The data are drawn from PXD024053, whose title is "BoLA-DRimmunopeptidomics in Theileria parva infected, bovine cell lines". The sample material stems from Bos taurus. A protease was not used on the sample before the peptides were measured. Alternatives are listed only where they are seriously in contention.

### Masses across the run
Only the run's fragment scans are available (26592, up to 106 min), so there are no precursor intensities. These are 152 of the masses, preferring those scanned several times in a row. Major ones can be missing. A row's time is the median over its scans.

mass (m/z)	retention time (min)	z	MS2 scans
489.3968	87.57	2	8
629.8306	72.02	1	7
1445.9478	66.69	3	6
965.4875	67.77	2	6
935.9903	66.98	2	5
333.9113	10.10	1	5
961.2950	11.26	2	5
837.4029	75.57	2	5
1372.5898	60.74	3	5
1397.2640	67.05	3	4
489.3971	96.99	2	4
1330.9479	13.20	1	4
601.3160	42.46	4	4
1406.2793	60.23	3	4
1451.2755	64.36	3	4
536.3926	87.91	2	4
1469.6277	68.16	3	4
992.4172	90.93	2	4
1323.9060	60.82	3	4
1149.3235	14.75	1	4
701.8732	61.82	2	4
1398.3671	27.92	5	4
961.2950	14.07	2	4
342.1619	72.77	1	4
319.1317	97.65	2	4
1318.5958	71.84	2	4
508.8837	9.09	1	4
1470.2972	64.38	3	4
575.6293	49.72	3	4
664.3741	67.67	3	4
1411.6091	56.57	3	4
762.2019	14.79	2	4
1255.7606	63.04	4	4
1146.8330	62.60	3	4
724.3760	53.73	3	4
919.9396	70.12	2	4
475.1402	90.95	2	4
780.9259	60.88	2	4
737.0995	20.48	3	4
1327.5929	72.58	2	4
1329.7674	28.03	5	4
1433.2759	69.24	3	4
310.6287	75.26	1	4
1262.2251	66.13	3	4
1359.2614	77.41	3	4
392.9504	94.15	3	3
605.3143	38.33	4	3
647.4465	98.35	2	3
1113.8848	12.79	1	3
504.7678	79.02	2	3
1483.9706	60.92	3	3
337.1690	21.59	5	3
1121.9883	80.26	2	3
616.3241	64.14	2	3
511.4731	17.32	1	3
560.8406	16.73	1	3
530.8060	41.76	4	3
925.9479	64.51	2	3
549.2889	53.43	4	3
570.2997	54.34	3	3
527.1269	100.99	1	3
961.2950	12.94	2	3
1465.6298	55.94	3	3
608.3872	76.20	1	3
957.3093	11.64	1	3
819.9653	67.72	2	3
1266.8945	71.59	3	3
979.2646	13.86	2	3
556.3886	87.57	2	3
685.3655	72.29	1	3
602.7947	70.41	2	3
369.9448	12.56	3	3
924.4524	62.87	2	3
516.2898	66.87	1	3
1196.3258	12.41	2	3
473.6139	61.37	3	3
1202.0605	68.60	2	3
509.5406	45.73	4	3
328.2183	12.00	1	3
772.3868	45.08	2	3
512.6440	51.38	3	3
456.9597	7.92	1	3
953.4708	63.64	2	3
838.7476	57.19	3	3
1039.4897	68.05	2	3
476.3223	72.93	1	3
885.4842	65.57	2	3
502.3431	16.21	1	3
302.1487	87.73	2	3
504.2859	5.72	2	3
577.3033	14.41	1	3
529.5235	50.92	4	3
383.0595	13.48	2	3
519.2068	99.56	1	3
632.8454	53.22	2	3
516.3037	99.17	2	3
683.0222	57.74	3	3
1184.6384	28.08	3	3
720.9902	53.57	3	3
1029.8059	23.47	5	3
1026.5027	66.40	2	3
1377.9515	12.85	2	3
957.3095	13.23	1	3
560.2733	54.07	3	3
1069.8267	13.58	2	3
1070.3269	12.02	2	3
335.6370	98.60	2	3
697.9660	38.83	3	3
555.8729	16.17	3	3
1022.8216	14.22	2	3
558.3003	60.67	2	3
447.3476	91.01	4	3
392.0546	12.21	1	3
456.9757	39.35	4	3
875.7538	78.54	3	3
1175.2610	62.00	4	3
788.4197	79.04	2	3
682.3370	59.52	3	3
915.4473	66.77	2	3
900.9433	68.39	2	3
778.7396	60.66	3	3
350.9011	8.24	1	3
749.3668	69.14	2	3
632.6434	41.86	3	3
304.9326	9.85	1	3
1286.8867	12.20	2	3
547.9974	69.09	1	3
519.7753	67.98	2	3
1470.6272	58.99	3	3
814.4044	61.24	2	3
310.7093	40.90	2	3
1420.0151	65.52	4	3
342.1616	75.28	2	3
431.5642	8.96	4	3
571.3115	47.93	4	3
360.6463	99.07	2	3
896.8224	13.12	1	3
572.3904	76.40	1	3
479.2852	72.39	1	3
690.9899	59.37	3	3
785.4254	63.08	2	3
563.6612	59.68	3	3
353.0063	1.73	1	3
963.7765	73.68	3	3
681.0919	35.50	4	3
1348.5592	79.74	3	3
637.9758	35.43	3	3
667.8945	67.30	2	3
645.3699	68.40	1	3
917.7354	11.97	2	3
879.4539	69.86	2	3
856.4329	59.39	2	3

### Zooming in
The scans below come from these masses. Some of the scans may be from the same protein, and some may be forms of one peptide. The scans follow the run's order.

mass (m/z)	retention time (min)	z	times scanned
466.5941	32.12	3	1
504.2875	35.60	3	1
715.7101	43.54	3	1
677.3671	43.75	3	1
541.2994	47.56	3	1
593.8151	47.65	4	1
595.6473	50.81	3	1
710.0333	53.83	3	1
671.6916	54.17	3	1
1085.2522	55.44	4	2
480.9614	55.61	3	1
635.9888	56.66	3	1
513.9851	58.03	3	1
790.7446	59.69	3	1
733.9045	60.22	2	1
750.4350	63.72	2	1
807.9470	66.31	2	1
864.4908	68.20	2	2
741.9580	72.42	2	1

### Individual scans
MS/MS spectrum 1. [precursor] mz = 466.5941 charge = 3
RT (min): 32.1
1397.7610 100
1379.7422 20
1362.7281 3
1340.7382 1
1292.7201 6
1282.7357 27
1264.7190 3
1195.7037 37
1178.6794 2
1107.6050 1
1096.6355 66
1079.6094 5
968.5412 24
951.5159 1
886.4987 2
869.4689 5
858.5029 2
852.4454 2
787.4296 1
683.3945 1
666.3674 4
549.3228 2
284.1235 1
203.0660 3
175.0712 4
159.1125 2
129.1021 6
Top hit: DSVKVWPRRPTG (near certain)
From: Alpha-2-HS-glycoprotein (AHSG, P12763)
Assignments:
* 175.0712 = a2
* 203.0660 = b2
* 284.1235 = b3-H2O
* 666.3674 = y6-NH3
* 683.3945 = y6
* 852.4454 = y7-NH3
* 869.4689 = y7
* 1079.6094 = y9-NH3
* 1096.6355 = y9
* 1107.6050 = b9-NH3
* 1178.6794 = y10-NH3
* 1195.7037 = y10
* 1264.7190 = y11-H2O
* 1282.7357 = y11
* 1397.7610 = p

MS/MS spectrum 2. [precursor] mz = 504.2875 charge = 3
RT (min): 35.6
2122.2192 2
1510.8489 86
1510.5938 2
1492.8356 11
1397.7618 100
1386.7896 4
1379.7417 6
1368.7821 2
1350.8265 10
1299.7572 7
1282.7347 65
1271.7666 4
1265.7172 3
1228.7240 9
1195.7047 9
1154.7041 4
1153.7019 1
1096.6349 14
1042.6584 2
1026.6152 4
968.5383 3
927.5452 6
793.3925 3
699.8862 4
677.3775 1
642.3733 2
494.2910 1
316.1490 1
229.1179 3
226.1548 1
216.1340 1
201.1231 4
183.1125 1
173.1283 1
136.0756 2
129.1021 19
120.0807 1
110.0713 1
Relative to scan 1, this peptide measures about 113.08 Da heavier. Shared peaks include that scan's y9, y10 and y11. Shifted by that mass: scan 1's b2 to 316.1490 (b3 here).
Top hit: IDSVKVWPRRPTG (near certain)
From: Alpha-2-HS-glycoprotein (AHSG, P12763)
Assignments:
* 201.1231 = a2
* 229.1179 = b2
* 316.1490 = b3
* 968.5383 = y8
* 1096.6349 = y9
* 1195.7047 = y10
* 1265.7172 = y11-NH3
* 1282.7347 = y11
* 1379.7417 = y12-H2O
* 1397.7618 = y12
* 1510.8489 = p

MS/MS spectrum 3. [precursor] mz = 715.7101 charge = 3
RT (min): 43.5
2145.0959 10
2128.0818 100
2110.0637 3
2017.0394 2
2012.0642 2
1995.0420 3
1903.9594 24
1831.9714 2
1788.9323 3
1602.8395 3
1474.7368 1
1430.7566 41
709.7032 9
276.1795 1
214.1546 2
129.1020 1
Top hit: QIDSVKVWPRRPTGEVYD (very likely)
From: Alpha-2-HS-glycoprotein (AHSG, P12763)
Assignments:
* 214.1546 = a2
* 709.7032 = p-H2O+++
* 1474.7368 = y12
* 1602.8395 = y13
* 1788.9323 = y15
* 1831.9714 = b16-NH3
* 1903.9594 = y16
* 1995.0420 = b17-NH3
* 2012.0642 = b17
* 2017.0394 = y17
* 2145.0959 = p

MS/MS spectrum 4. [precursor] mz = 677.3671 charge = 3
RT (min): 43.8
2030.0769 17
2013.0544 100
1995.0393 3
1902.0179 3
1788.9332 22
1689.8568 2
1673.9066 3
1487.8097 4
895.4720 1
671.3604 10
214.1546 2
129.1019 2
Compared with scan 3, the neutral mass is about 115.03 Da lighter. Shifted by that mass: that scan's y13 to 1487.8097 (y12 here), y15 to 1673.9066 (y14 here), y16 to 1788.9332 (y15 here), y17 to 1902.0179 (y16 here).
Top hit: QIDSVKVWPRRPTGEVY (very likely)
From: Alpha-2-HS-glycoprotein (AHSG, P12763)
Assignments:
* 214.1546 = a2
* 1487.8097 = y12
* 1673.9066 = y14
* 1788.9332 = y15
* 1902.0179 = y16
* 2030.0769 = p

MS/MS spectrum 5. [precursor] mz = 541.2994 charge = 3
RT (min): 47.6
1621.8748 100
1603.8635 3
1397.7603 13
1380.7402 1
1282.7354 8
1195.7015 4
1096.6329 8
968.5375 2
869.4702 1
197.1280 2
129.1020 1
Compared with scan 2, this peptide measures about 111.04 Da heavier. Shared peaks include that scan's y8, y9, y10, y11 and y12.
Top hit: (-17.03)-QIDSVKVWPRRPTG (very likely)
From: Alpha-2-HS-glycoprotein (AHSG, P12763)
Assignments:
* 197.1280 = a2
* 869.4702 = y7
* 968.5375 = y8
* 1096.6329 = y9
* 1195.7015 = y10
* 1282.7354 = y11
* 1380.7402 = y12-NH3
* 1397.7603 = y12
* 1621.8748 = p

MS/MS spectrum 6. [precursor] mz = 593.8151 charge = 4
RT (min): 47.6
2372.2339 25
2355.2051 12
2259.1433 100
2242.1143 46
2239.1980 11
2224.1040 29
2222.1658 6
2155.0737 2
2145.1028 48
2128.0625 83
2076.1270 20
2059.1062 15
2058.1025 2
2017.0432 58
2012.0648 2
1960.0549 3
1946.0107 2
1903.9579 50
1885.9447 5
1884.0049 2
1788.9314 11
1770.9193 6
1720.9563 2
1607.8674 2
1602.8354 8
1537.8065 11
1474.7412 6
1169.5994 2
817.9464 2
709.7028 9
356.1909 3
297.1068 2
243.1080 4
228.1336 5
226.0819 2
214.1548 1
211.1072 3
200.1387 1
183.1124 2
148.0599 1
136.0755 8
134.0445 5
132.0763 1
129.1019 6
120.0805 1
Relative to scan 3, the neutral mass is about 227.12 Da heavier. Recurring here: that scan's y12, y13, y15, y16 and y17. Moved by the same mass: that scan's b17 to 2239.1980 (b19 here).
Top hit: LNQIDSVKVWPRRPTGEVYD (very likely)
From: Alpha-2-HS-glycoprotein (AHSG, P12763)
Assignments:
* 134.0445 = y1
* 136.0755 = Imm-Y
* 200.1387 = a2
* 211.1072 = b2-NH3
* 228.1336 = b2
* 243.1080 = int. NQ
* 297.1068 = y2
* 356.1909 = b3
* 1474.7412 = y12
* 1602.8354 = y13
* 1770.9193 = y15-H2O
* 1788.9314 = y15
* 1885.9447 = y16-H2O
* 1903.9579 = y16
* 2017.0432 = y17
* 2058.1025 = b18-H2O
* 2059.1062 = b18-NH3
* 2076.1270 = b18
* 2128.0625 = y18-NH3
* 2145.1028 = y18
* 2222.1658 = b19-NH3
* 2239.1980 = b19
* 2242.1143 = y19-NH3
* 2259.1433 = y19
* 2372.2339 = p

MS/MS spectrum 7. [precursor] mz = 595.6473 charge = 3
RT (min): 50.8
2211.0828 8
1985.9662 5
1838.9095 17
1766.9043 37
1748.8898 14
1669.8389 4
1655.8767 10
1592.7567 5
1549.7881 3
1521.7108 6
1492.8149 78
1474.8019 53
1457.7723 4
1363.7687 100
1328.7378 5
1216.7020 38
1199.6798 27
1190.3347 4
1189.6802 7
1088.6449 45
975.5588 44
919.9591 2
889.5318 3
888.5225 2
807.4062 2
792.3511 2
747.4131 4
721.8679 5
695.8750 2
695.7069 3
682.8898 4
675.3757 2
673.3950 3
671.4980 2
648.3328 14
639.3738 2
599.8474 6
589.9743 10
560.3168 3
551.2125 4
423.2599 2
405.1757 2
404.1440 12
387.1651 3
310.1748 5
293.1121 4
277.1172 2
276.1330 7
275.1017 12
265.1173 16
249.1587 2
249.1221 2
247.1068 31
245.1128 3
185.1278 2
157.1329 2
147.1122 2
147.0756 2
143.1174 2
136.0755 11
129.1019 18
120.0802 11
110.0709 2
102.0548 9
Top hit: EYEFQISSKLHLYK (near certain)
From: Interleukin-12 receptor subunit beta-2 (IL12RB2, Q9BEG2)
Assignments:
* 102.0548 = a1
* 110.0709 = Imm-H
* 120.0802 = Imm-F
* 129.1019 = y1-H2O
* 136.0755 = Imm-Y
* 147.0756 = y2-NH3++
* 147.1122 = y1
* 249.1221 = int. EF-CO
* 265.1173 = a2
* 275.1017 = b2-H2O
* 276.1330 = int. FQ
* 277.1172 = int. EF
* 293.1121 = b2
* 310.1748 = y2
* 387.1651 = int. EFQ-H2O
* 404.1440 = b3-H2O
* 405.1757 = int. EFQ
* 423.2599 = y3
* 551.2125 = b4-H2O
* 560.3168 = y4
* 599.8474 = y10-H2O++
* 673.3950 = y5
* 792.3511 = b6-H2O
* 888.5225 = y7
* 889.5318 = y7 isotope
* 975.5588 = y8
* 1088.6449 = y9
* 1199.6798 = y10-NH3
* 1216.7020 = y10
* 1363.7687 = y11
* 1474.8019 = y12-H2O
* 1492.8149 = y12
* 1655.8767 = y13

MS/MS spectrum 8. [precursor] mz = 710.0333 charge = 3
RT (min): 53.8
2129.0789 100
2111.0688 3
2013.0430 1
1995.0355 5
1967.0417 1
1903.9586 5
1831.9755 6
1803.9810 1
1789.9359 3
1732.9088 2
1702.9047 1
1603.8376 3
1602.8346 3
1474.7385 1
Compared with scan 3, this peptide measures about 17.03 Da lighter. Recurring here: scan 3's y12, y13 and y16. Moved by the same mass: that scan's b17 to 1995.0355.
Top hit: (-17.03)-QIDSVKVWPRRPTGEVYD (very likely)
From: Alpha-2-HS-glycoprotein (AHSG, P12763)
Assignments:
* 1474.7385 = y12
* 1602.8346 = y13
* 1603.8376 = y13 isotope
* 1732.9088 = b15
* 1803.9810 = a16
* 1831.9755 = b16
* 1903.9586 = y16
* 1967.0417 = a17
* 1995.0355 = b17

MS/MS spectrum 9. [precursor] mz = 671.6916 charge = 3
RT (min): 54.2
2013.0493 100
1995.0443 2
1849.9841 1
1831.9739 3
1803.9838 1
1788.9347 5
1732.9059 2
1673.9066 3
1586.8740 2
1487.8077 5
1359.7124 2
Relative to scan 4, this peptide measures about 17.03 Da lighter. Shared peaks include that scan's y12, y14 and y15.
Top hit: (-17.03)-QIDSVKVWPRRPTGEVY (very likely)
From: Alpha-2-HS-glycoprotein (AHSG, P12763)
Assignments:
* 1359.7124 = y11
* 1487.8077 = y12
* 1586.8740 = y13
* 1673.9066 = y14
* 1732.9059 = b15
* 1788.9347 = y15
* 1803.9838 = a16
* 1831.9739 = b16
* 2013.0493 = p

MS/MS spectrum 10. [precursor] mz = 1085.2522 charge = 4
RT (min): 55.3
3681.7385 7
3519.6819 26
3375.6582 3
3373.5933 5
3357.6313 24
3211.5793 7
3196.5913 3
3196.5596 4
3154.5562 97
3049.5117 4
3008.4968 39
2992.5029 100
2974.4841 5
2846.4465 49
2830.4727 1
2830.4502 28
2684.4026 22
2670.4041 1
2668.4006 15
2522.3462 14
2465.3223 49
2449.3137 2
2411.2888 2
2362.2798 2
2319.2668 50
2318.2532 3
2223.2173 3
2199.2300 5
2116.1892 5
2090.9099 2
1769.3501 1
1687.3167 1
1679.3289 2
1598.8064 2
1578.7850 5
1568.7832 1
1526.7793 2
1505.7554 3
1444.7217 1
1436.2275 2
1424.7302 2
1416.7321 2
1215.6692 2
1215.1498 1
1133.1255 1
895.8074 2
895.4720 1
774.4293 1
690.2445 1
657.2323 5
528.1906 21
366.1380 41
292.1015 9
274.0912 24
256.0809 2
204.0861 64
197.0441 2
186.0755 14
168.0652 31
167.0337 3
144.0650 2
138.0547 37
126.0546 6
Top hit: unknown

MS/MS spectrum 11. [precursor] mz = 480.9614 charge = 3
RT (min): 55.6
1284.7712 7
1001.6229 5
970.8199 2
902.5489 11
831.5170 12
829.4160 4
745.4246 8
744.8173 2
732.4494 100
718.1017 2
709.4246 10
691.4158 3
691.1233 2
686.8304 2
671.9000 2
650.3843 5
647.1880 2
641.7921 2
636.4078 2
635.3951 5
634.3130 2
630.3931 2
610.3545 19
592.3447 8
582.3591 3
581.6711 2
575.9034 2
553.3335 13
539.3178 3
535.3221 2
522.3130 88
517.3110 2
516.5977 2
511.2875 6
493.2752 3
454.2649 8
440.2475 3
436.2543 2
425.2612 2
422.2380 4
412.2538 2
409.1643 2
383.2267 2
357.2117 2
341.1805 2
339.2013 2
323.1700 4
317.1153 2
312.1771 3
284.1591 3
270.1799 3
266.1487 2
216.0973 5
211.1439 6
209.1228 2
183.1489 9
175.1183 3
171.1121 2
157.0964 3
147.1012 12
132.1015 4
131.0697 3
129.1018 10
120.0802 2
Top hit: VGPSVVAVPLPLHR (near certain)
From: Alpha-2-HS-glycoprotein (AHSG, P12763)
Assignments:
* 129.1018 = a2
* 157.0964 = b2
* 171.1121 = int. VA
* 175.1183 = y1
* 183.1489 = int. PL-CO
* 211.1439 = int. PL
* 266.1487 = int. PSV-H2O
* 270.1799 = int. VVA
* 284.1591 = int. PSV
* 312.1771 = y2
* 323.1700 = b4-H2O
* 341.1805 = b4
* 357.2117 = int. SVVA
* 383.2267 = int. PSVV
* 412.2538 = a5
* 422.2380 = b5-H2O
* 425.2612 = y3
* 440.2475 = b5
* 454.2649 = int. PSVVA
* 522.3130 = y4
* 539.3178 = b6
* 553.3335 = int. PSVVAV
* 582.3591 = a7
* 592.3447 = b7-H2O
* 610.3545 = b7
* 635.3951 = y5
* 691.4158 = b8-H2O
* 709.4246 = b8
* 732.4494 = y6
* 831.5170 = y7
* 902.5489 = y8
* 1001.6229 = y9
* 1284.7712 = y12

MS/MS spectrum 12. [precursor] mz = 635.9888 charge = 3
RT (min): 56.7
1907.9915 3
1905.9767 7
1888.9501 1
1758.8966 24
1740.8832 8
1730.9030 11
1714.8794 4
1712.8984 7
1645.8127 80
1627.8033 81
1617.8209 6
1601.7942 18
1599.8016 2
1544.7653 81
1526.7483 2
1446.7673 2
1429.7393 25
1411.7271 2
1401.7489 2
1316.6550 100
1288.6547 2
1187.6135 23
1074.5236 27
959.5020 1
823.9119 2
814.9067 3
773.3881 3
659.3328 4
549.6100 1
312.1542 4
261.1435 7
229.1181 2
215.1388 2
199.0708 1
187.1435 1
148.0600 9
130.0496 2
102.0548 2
Top hit: RRPTGEVYDIEIDTLE (near certain)
From: Alpha-2-HS-glycoprotein (AHSG, P12763)
Assignments:
* 102.0548 = Imm-E
* 130.0496 = y1-H2O
* 148.0600 = y1
* 187.1435 = int. TL-CO
* 215.1388 = int. TL
* 229.1181 = int. EV
* 261.1435 = y2
* 959.5020 = b8
* 1074.5236 = b9
* 1187.6135 = b10
* 1288.6547 = a11
* 1316.6550 = b11
* 1401.7489 = a12
* 1411.7271 = b12-H2O
* 1429.7393 = b12
* 1526.7483 = b13-H2O
* 1544.7653 = b13
* 1617.8209 = a14
* 1627.8033 = b14-H2O
* 1645.8127 = b14
* 1730.9030 = a15
* 1740.8832 = b15-H2O
* 1758.8966 = b15

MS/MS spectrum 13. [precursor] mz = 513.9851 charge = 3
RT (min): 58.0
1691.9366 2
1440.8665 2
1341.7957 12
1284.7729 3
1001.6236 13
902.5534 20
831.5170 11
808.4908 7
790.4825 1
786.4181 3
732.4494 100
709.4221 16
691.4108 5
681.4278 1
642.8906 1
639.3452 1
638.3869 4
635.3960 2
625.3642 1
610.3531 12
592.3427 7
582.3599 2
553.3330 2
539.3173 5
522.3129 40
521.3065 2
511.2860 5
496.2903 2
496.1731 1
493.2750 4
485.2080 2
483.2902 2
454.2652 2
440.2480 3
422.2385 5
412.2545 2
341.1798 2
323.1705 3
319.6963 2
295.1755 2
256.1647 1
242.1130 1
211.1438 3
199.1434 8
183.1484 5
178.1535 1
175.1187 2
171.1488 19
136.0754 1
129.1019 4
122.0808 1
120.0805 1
Compared with scan 11, the neutral mass is about 99.07 Da heavier. Recurring here: that scan's y1, y4, y5, y6, y7, y8, y9 and y12. Moved by the same mass: that scan's b2 to 256.1647 (b3 here), b4 to 440.2480 (b5 here), b5 to 539.3173 (b6 here), b6 to 638.3869 (b7 here), b7 to 709.4221 (b8 here).
Top hit: VVGPSVVAVPLPLHR (near certain)
From: Alpha-2-HS-glycoprotein (AHSG, P12763)
Assignments:
* 171.1488 = a2
* 175.1187 = y1
* 183.1484 = int. PL-CO
* 199.1434 = b2
* 211.1438 = int. PL
* 242.1130 = int. GPS
* 256.1647 = b3
* 341.1798 = int. VGPS
* 412.2545 = a5
* 422.2385 = b5-H2O
* 440.2480 = b5
* 454.2652 = int. PSVVA
* 521.3065 = b6-H2O
* 522.3129 = y4
* 539.3173 = b6
* 553.3330 = int. PSVVAV
* 635.3960 = y5
* 638.3869 = b7
* 642.8906 = y12++
* 681.4278 = a8
* 691.4108 = b8-H2O
* 709.4221 = b8
* 732.4494 = y6
* 790.4825 = b9-H2O
* 808.4908 = b9
* 831.5170 = y7
* 902.5534 = y8
* 1001.6236 = y9
* 1284.7729 = y12
* 1341.7957 = y13
* 1440.8665 = y14

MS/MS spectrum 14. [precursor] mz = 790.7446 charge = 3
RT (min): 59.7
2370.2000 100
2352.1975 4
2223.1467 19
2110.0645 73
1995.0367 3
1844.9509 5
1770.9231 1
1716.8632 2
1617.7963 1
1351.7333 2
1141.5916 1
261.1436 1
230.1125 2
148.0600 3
Relative to scan 8, this peptide measures about 242.13 Da heavier. The peaks in common include scan 8's b17. Moved by the same mass: scan 8's y12 to 1716.8632 (y14 here), y13 to 1844.9509 (y15 here).
Top hit: (-17.03)-QIDSVKVWPRRPTGEVYDIE (very likely)
From: Alpha-2-HS-glycoprotein (AHSG, P12763)
Assignments:
* 148.0600 = y1
* 261.1436 = y2
* 1617.7963 = y13
* 1716.8632 = y14
* 1844.9509 = y15
* 1995.0367 = b17
* 2110.0645 = b18
* 2223.1467 = b19
* 2370.2000 = p

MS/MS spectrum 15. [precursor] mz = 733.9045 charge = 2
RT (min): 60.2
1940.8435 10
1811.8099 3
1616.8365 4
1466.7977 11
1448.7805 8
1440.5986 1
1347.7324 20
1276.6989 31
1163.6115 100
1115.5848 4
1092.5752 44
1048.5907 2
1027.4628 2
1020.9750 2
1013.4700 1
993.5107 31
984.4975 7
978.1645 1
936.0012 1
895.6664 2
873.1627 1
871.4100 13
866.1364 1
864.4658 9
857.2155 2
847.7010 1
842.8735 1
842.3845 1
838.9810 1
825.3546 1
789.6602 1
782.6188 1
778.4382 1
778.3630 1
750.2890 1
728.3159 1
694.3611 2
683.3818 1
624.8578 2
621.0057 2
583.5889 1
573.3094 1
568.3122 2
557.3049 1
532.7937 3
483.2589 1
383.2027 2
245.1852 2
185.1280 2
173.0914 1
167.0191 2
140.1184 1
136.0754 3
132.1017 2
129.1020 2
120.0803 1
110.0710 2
Top hit: DSRVVHAVEVALAT (near certain)
From: Alpha-2-HS-glycoprotein (AHSG, P12763)
Assignments:
* 110.0710 = Imm-H
* 173.0914 = y2-H2O
* 185.1280 = int. AL
* 383.2027 = b7++
* 557.3049 = b5
* 573.3094 = b11-H2O++
* 694.3611 = b6
* 864.4658 = b8
* 993.5107 = b9
* 1092.5752 = b10
* 1163.6115 = b11
* 1276.6989 = b12
* 1347.7324 = b13
* 1466.7977 = p

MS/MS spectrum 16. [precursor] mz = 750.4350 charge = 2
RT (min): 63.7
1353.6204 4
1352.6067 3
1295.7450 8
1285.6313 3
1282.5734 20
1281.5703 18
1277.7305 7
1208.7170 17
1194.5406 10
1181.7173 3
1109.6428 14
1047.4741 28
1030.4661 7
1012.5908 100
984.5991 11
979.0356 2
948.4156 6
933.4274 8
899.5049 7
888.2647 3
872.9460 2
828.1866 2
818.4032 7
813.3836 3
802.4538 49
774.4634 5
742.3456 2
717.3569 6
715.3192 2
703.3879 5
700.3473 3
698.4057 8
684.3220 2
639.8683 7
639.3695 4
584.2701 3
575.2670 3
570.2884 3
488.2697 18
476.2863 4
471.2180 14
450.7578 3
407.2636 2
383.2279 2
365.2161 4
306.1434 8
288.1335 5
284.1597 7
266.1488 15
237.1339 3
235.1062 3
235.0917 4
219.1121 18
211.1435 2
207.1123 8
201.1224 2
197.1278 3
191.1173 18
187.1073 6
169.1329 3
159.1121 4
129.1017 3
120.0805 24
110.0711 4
Top hit: ISRAQFVPLPVSVS (near certain)
From: Alpha-2-HS-glycoprotein (AHSG, P12763)
Assignments:
* 120.0805 = Imm-F
* 169.1329 = int. VP-CO
* 187.1073 = y2-H2O
* 197.1278 = int. VP
* 201.1224 = b2
* 211.1435 = int. PL
* 266.1488 = int. PVS-H2O
* 284.1597 = int. PVS
* 383.2279 = int. PVSV
* 407.2636 = int. VPLP
* 488.2697 = y5
* 639.3695 = b12-H2O++
* 698.4057 = y7
* 703.3879 = b6
* 774.4634 = a7
* 802.4538 = b7
* 899.5049 = b8
* 984.5991 = a9
* 1012.5908 = b9
* 1109.6428 = b10
* 1208.7170 = b11
* 1277.7305 = b12-H2O
* 1295.7450 = b12
Likely interfering peptide: FASFNDTFVHVTD, 2+, precursor 750.35. Ions: b2 219.1121, y2 235.0917, b3 306.1434, y4 471.2180, y5 570.2884, y6 717.3569, y7 818.4032, y8 933.4274, y9 1047.4741, y10 1194.5406, y11 1281.5703, y12 1352.6067

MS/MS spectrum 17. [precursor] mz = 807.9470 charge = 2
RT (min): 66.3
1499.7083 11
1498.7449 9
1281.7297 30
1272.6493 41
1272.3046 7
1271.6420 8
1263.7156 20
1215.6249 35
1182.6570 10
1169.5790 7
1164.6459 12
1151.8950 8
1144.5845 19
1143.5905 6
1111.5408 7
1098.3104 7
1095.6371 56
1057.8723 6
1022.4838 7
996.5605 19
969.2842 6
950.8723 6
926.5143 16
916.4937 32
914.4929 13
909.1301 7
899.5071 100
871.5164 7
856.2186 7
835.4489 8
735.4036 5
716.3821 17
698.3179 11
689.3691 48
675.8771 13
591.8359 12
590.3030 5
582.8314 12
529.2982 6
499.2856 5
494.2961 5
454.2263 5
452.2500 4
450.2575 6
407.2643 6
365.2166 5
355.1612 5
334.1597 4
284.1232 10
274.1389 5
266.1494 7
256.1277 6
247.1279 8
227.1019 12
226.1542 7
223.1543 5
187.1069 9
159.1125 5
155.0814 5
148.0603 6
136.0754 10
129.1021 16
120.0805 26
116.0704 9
Top hit: SRAQFVPLPVSVSVE (near certain)
From: Alpha-2-HS-glycoprotein (AHSG, P12763)
Assignments:
* 120.0805 = Imm-F
* 148.0603 = y1
* 159.1125 = int. VS-CO
* 187.1069 = int. VS
* 247.1279 = y2
* 256.1277 = int. SVS-H2O
* 274.1389 = int. SVS
* 334.1597 = y3
* 407.2643 = int. VPLP
* 450.2575 = b8++
* 494.2961 = int. PLPVS
* 582.8314 = b11-H2O++
* 590.3030 = b5
* 591.8359 = b11++
* 675.8771 = b13-H2O++
* 689.3691 = b6
* 716.3821 = y7
* 871.5164 = a8
* 899.5071 = b8
* 926.5143 = y9
* 996.5605 = b9
* 1095.6371 = b10
* 1164.6459 = b11-H2O
* 1182.6570 = b11
* 1263.7156 = b12-H2O
* 1281.7297 = b12

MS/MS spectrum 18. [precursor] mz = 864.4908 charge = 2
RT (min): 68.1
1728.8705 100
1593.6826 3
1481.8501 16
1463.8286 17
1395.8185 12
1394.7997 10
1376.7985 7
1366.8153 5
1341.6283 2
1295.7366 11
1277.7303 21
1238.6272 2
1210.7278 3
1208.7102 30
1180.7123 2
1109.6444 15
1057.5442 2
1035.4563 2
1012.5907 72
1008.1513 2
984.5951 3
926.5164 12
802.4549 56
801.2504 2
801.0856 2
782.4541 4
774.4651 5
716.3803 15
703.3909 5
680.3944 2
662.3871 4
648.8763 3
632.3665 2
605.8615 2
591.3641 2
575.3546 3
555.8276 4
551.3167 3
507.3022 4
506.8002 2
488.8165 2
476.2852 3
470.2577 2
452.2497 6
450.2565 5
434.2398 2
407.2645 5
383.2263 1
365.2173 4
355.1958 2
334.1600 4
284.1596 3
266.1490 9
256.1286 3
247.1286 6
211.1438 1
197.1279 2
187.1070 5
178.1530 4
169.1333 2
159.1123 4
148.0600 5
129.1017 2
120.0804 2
Relative to scan 17, this peptide measures about 113.09 Da heavier. The peaks in common include that scan's y1, y2, y3, y7 and y9. Moved by the same mass, divided by the ion's charge: that scan's b5 to 703.3909 (b6 here), b6 to 802.4549 (b7 here), b8 to 1012.5907 (b9 here), b8++ to 506.8002 (b9++ here), b9 to 1109.6444 (b10 here).
Top hit: ISRAQFVPLPVSVSVE (near certain)
From: Alpha-2-HS-glycoprotein (AHSG, P12763)
Assignments:
* 120.0804 = Imm-F
* 148.0600 = y1
* 159.1123 = int. VS-CO
* 169.1333 = int. VP-CO
* 187.1070 = int. VS
* 197.1279 = int. VP
* 211.1438 = int. PL
* 247.1286 = y2
* 266.1490 = int. PVS-H2O
* 284.1596 = int. PVS
* 334.1600 = y3
* 383.2263 = int. PVSV
* 407.2645 = int. VPLP
* 450.2565 = b8++
* 470.2577 = int. PVSVS
* 506.8002 = b9++
* 703.3909 = b6
* 716.3803 = y7
* 774.4651 = a7
* 802.4549 = b7
* 926.5164 = y9
* 984.5951 = a9
* 1012.5907 = b9
* 1109.6444 = b10
* 1180.7123 = a11
* 1208.7102 = b11
* 1277.7303 = b12-H2O
* 1295.7366 = b12
* 1366.8153 = a13
* 1376.7985 = b13-H2O
* 1394.7997 = b13
* 1463.8286 = b14-H2O
* 1481.8501 = b14

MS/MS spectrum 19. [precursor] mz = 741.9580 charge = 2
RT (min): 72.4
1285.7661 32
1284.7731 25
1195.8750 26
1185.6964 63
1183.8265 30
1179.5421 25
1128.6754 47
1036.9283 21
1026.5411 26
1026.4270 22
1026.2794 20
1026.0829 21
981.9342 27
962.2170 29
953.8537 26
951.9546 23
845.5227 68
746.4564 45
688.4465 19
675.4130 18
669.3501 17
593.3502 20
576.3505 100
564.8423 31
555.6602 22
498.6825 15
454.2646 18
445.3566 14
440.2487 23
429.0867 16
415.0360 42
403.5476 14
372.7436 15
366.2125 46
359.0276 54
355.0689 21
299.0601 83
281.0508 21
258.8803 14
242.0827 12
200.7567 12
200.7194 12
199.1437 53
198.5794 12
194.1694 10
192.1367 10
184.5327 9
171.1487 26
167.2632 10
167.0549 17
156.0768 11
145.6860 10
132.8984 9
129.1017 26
Top hit: VVVGPSVVAVPLPLH (near certain)
From: Alpha-2-HS-glycoprotein (AHSG, P12763)
Assignments:
* 156.0768 = y1
* 171.1487 = a2
* 199.1437 = b2
* 366.2125 = y3
* 454.2646 = int. PSVVA
* 564.8423 = y11++
* 576.3505 = y5
* 593.3502 = y12++
* 675.4130 = y6
* 746.4564 = y7
* 845.5227 = y8
* 1128.6754 = y11
* 1185.6964 = y12
* 1284.7731 = y13
* 1285.7661 = y13 isotope

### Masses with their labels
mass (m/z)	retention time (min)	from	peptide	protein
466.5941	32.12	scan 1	DSVKVWPRRPTG	AHSG
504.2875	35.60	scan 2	IDSVKVWPRRPTG	AHSG
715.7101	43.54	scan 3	QIDSVKVWPRRPTGEVYD	AHSG
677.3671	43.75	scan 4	QIDSVKVWPRRPTGEVY	AHSG
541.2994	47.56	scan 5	(-17.03)-QIDSVKVWPRRPTG	AHSG
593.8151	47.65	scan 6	LNQIDSVKVWPRRPTGEVYD	AHSG
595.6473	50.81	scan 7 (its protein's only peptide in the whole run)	EYEFQISSKLHLYK	IL12RB2 (rests on one peptide)
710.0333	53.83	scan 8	(-17.03)-QIDSVKVWPRRPTGEVYD	AHSG
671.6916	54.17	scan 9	(-17.03)-QIDSVKVWPRRPTGEVY	AHSG
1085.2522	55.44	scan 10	unknown	-
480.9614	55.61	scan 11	VGPSVVAVPLPLHR	AHSG
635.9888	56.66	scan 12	RRPTGEVYDIEIDTLE	AHSG
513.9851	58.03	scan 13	VVGPSVVAVPLPLHR	AHSG
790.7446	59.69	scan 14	(-17.03)-QIDSVKVWPRRPTGEVYDIE	AHSG
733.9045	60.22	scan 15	DSRVVHAVEVALAT	AHSG
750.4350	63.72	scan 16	ISRAQFVPLPVSVS	AHSG
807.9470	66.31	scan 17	SRAQFVPLPVSVSVE	AHSG
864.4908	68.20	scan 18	ISRAQFVPLPVSVSVE	AHSG
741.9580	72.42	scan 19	VVVGPSVVAVPLPLH	AHSG

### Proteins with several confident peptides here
- Scans 1, 2, 3, 4, 5, 6, 8, 9, 11, 12, 13, 14, 15, 16, 17, 18 and 19: 15 peptides of Alpha-2-HS-glycoprotein (AHSG, P12763). These scans cover residues 60-86, 157-170, 185-200 and 291-306 of its 359 residues.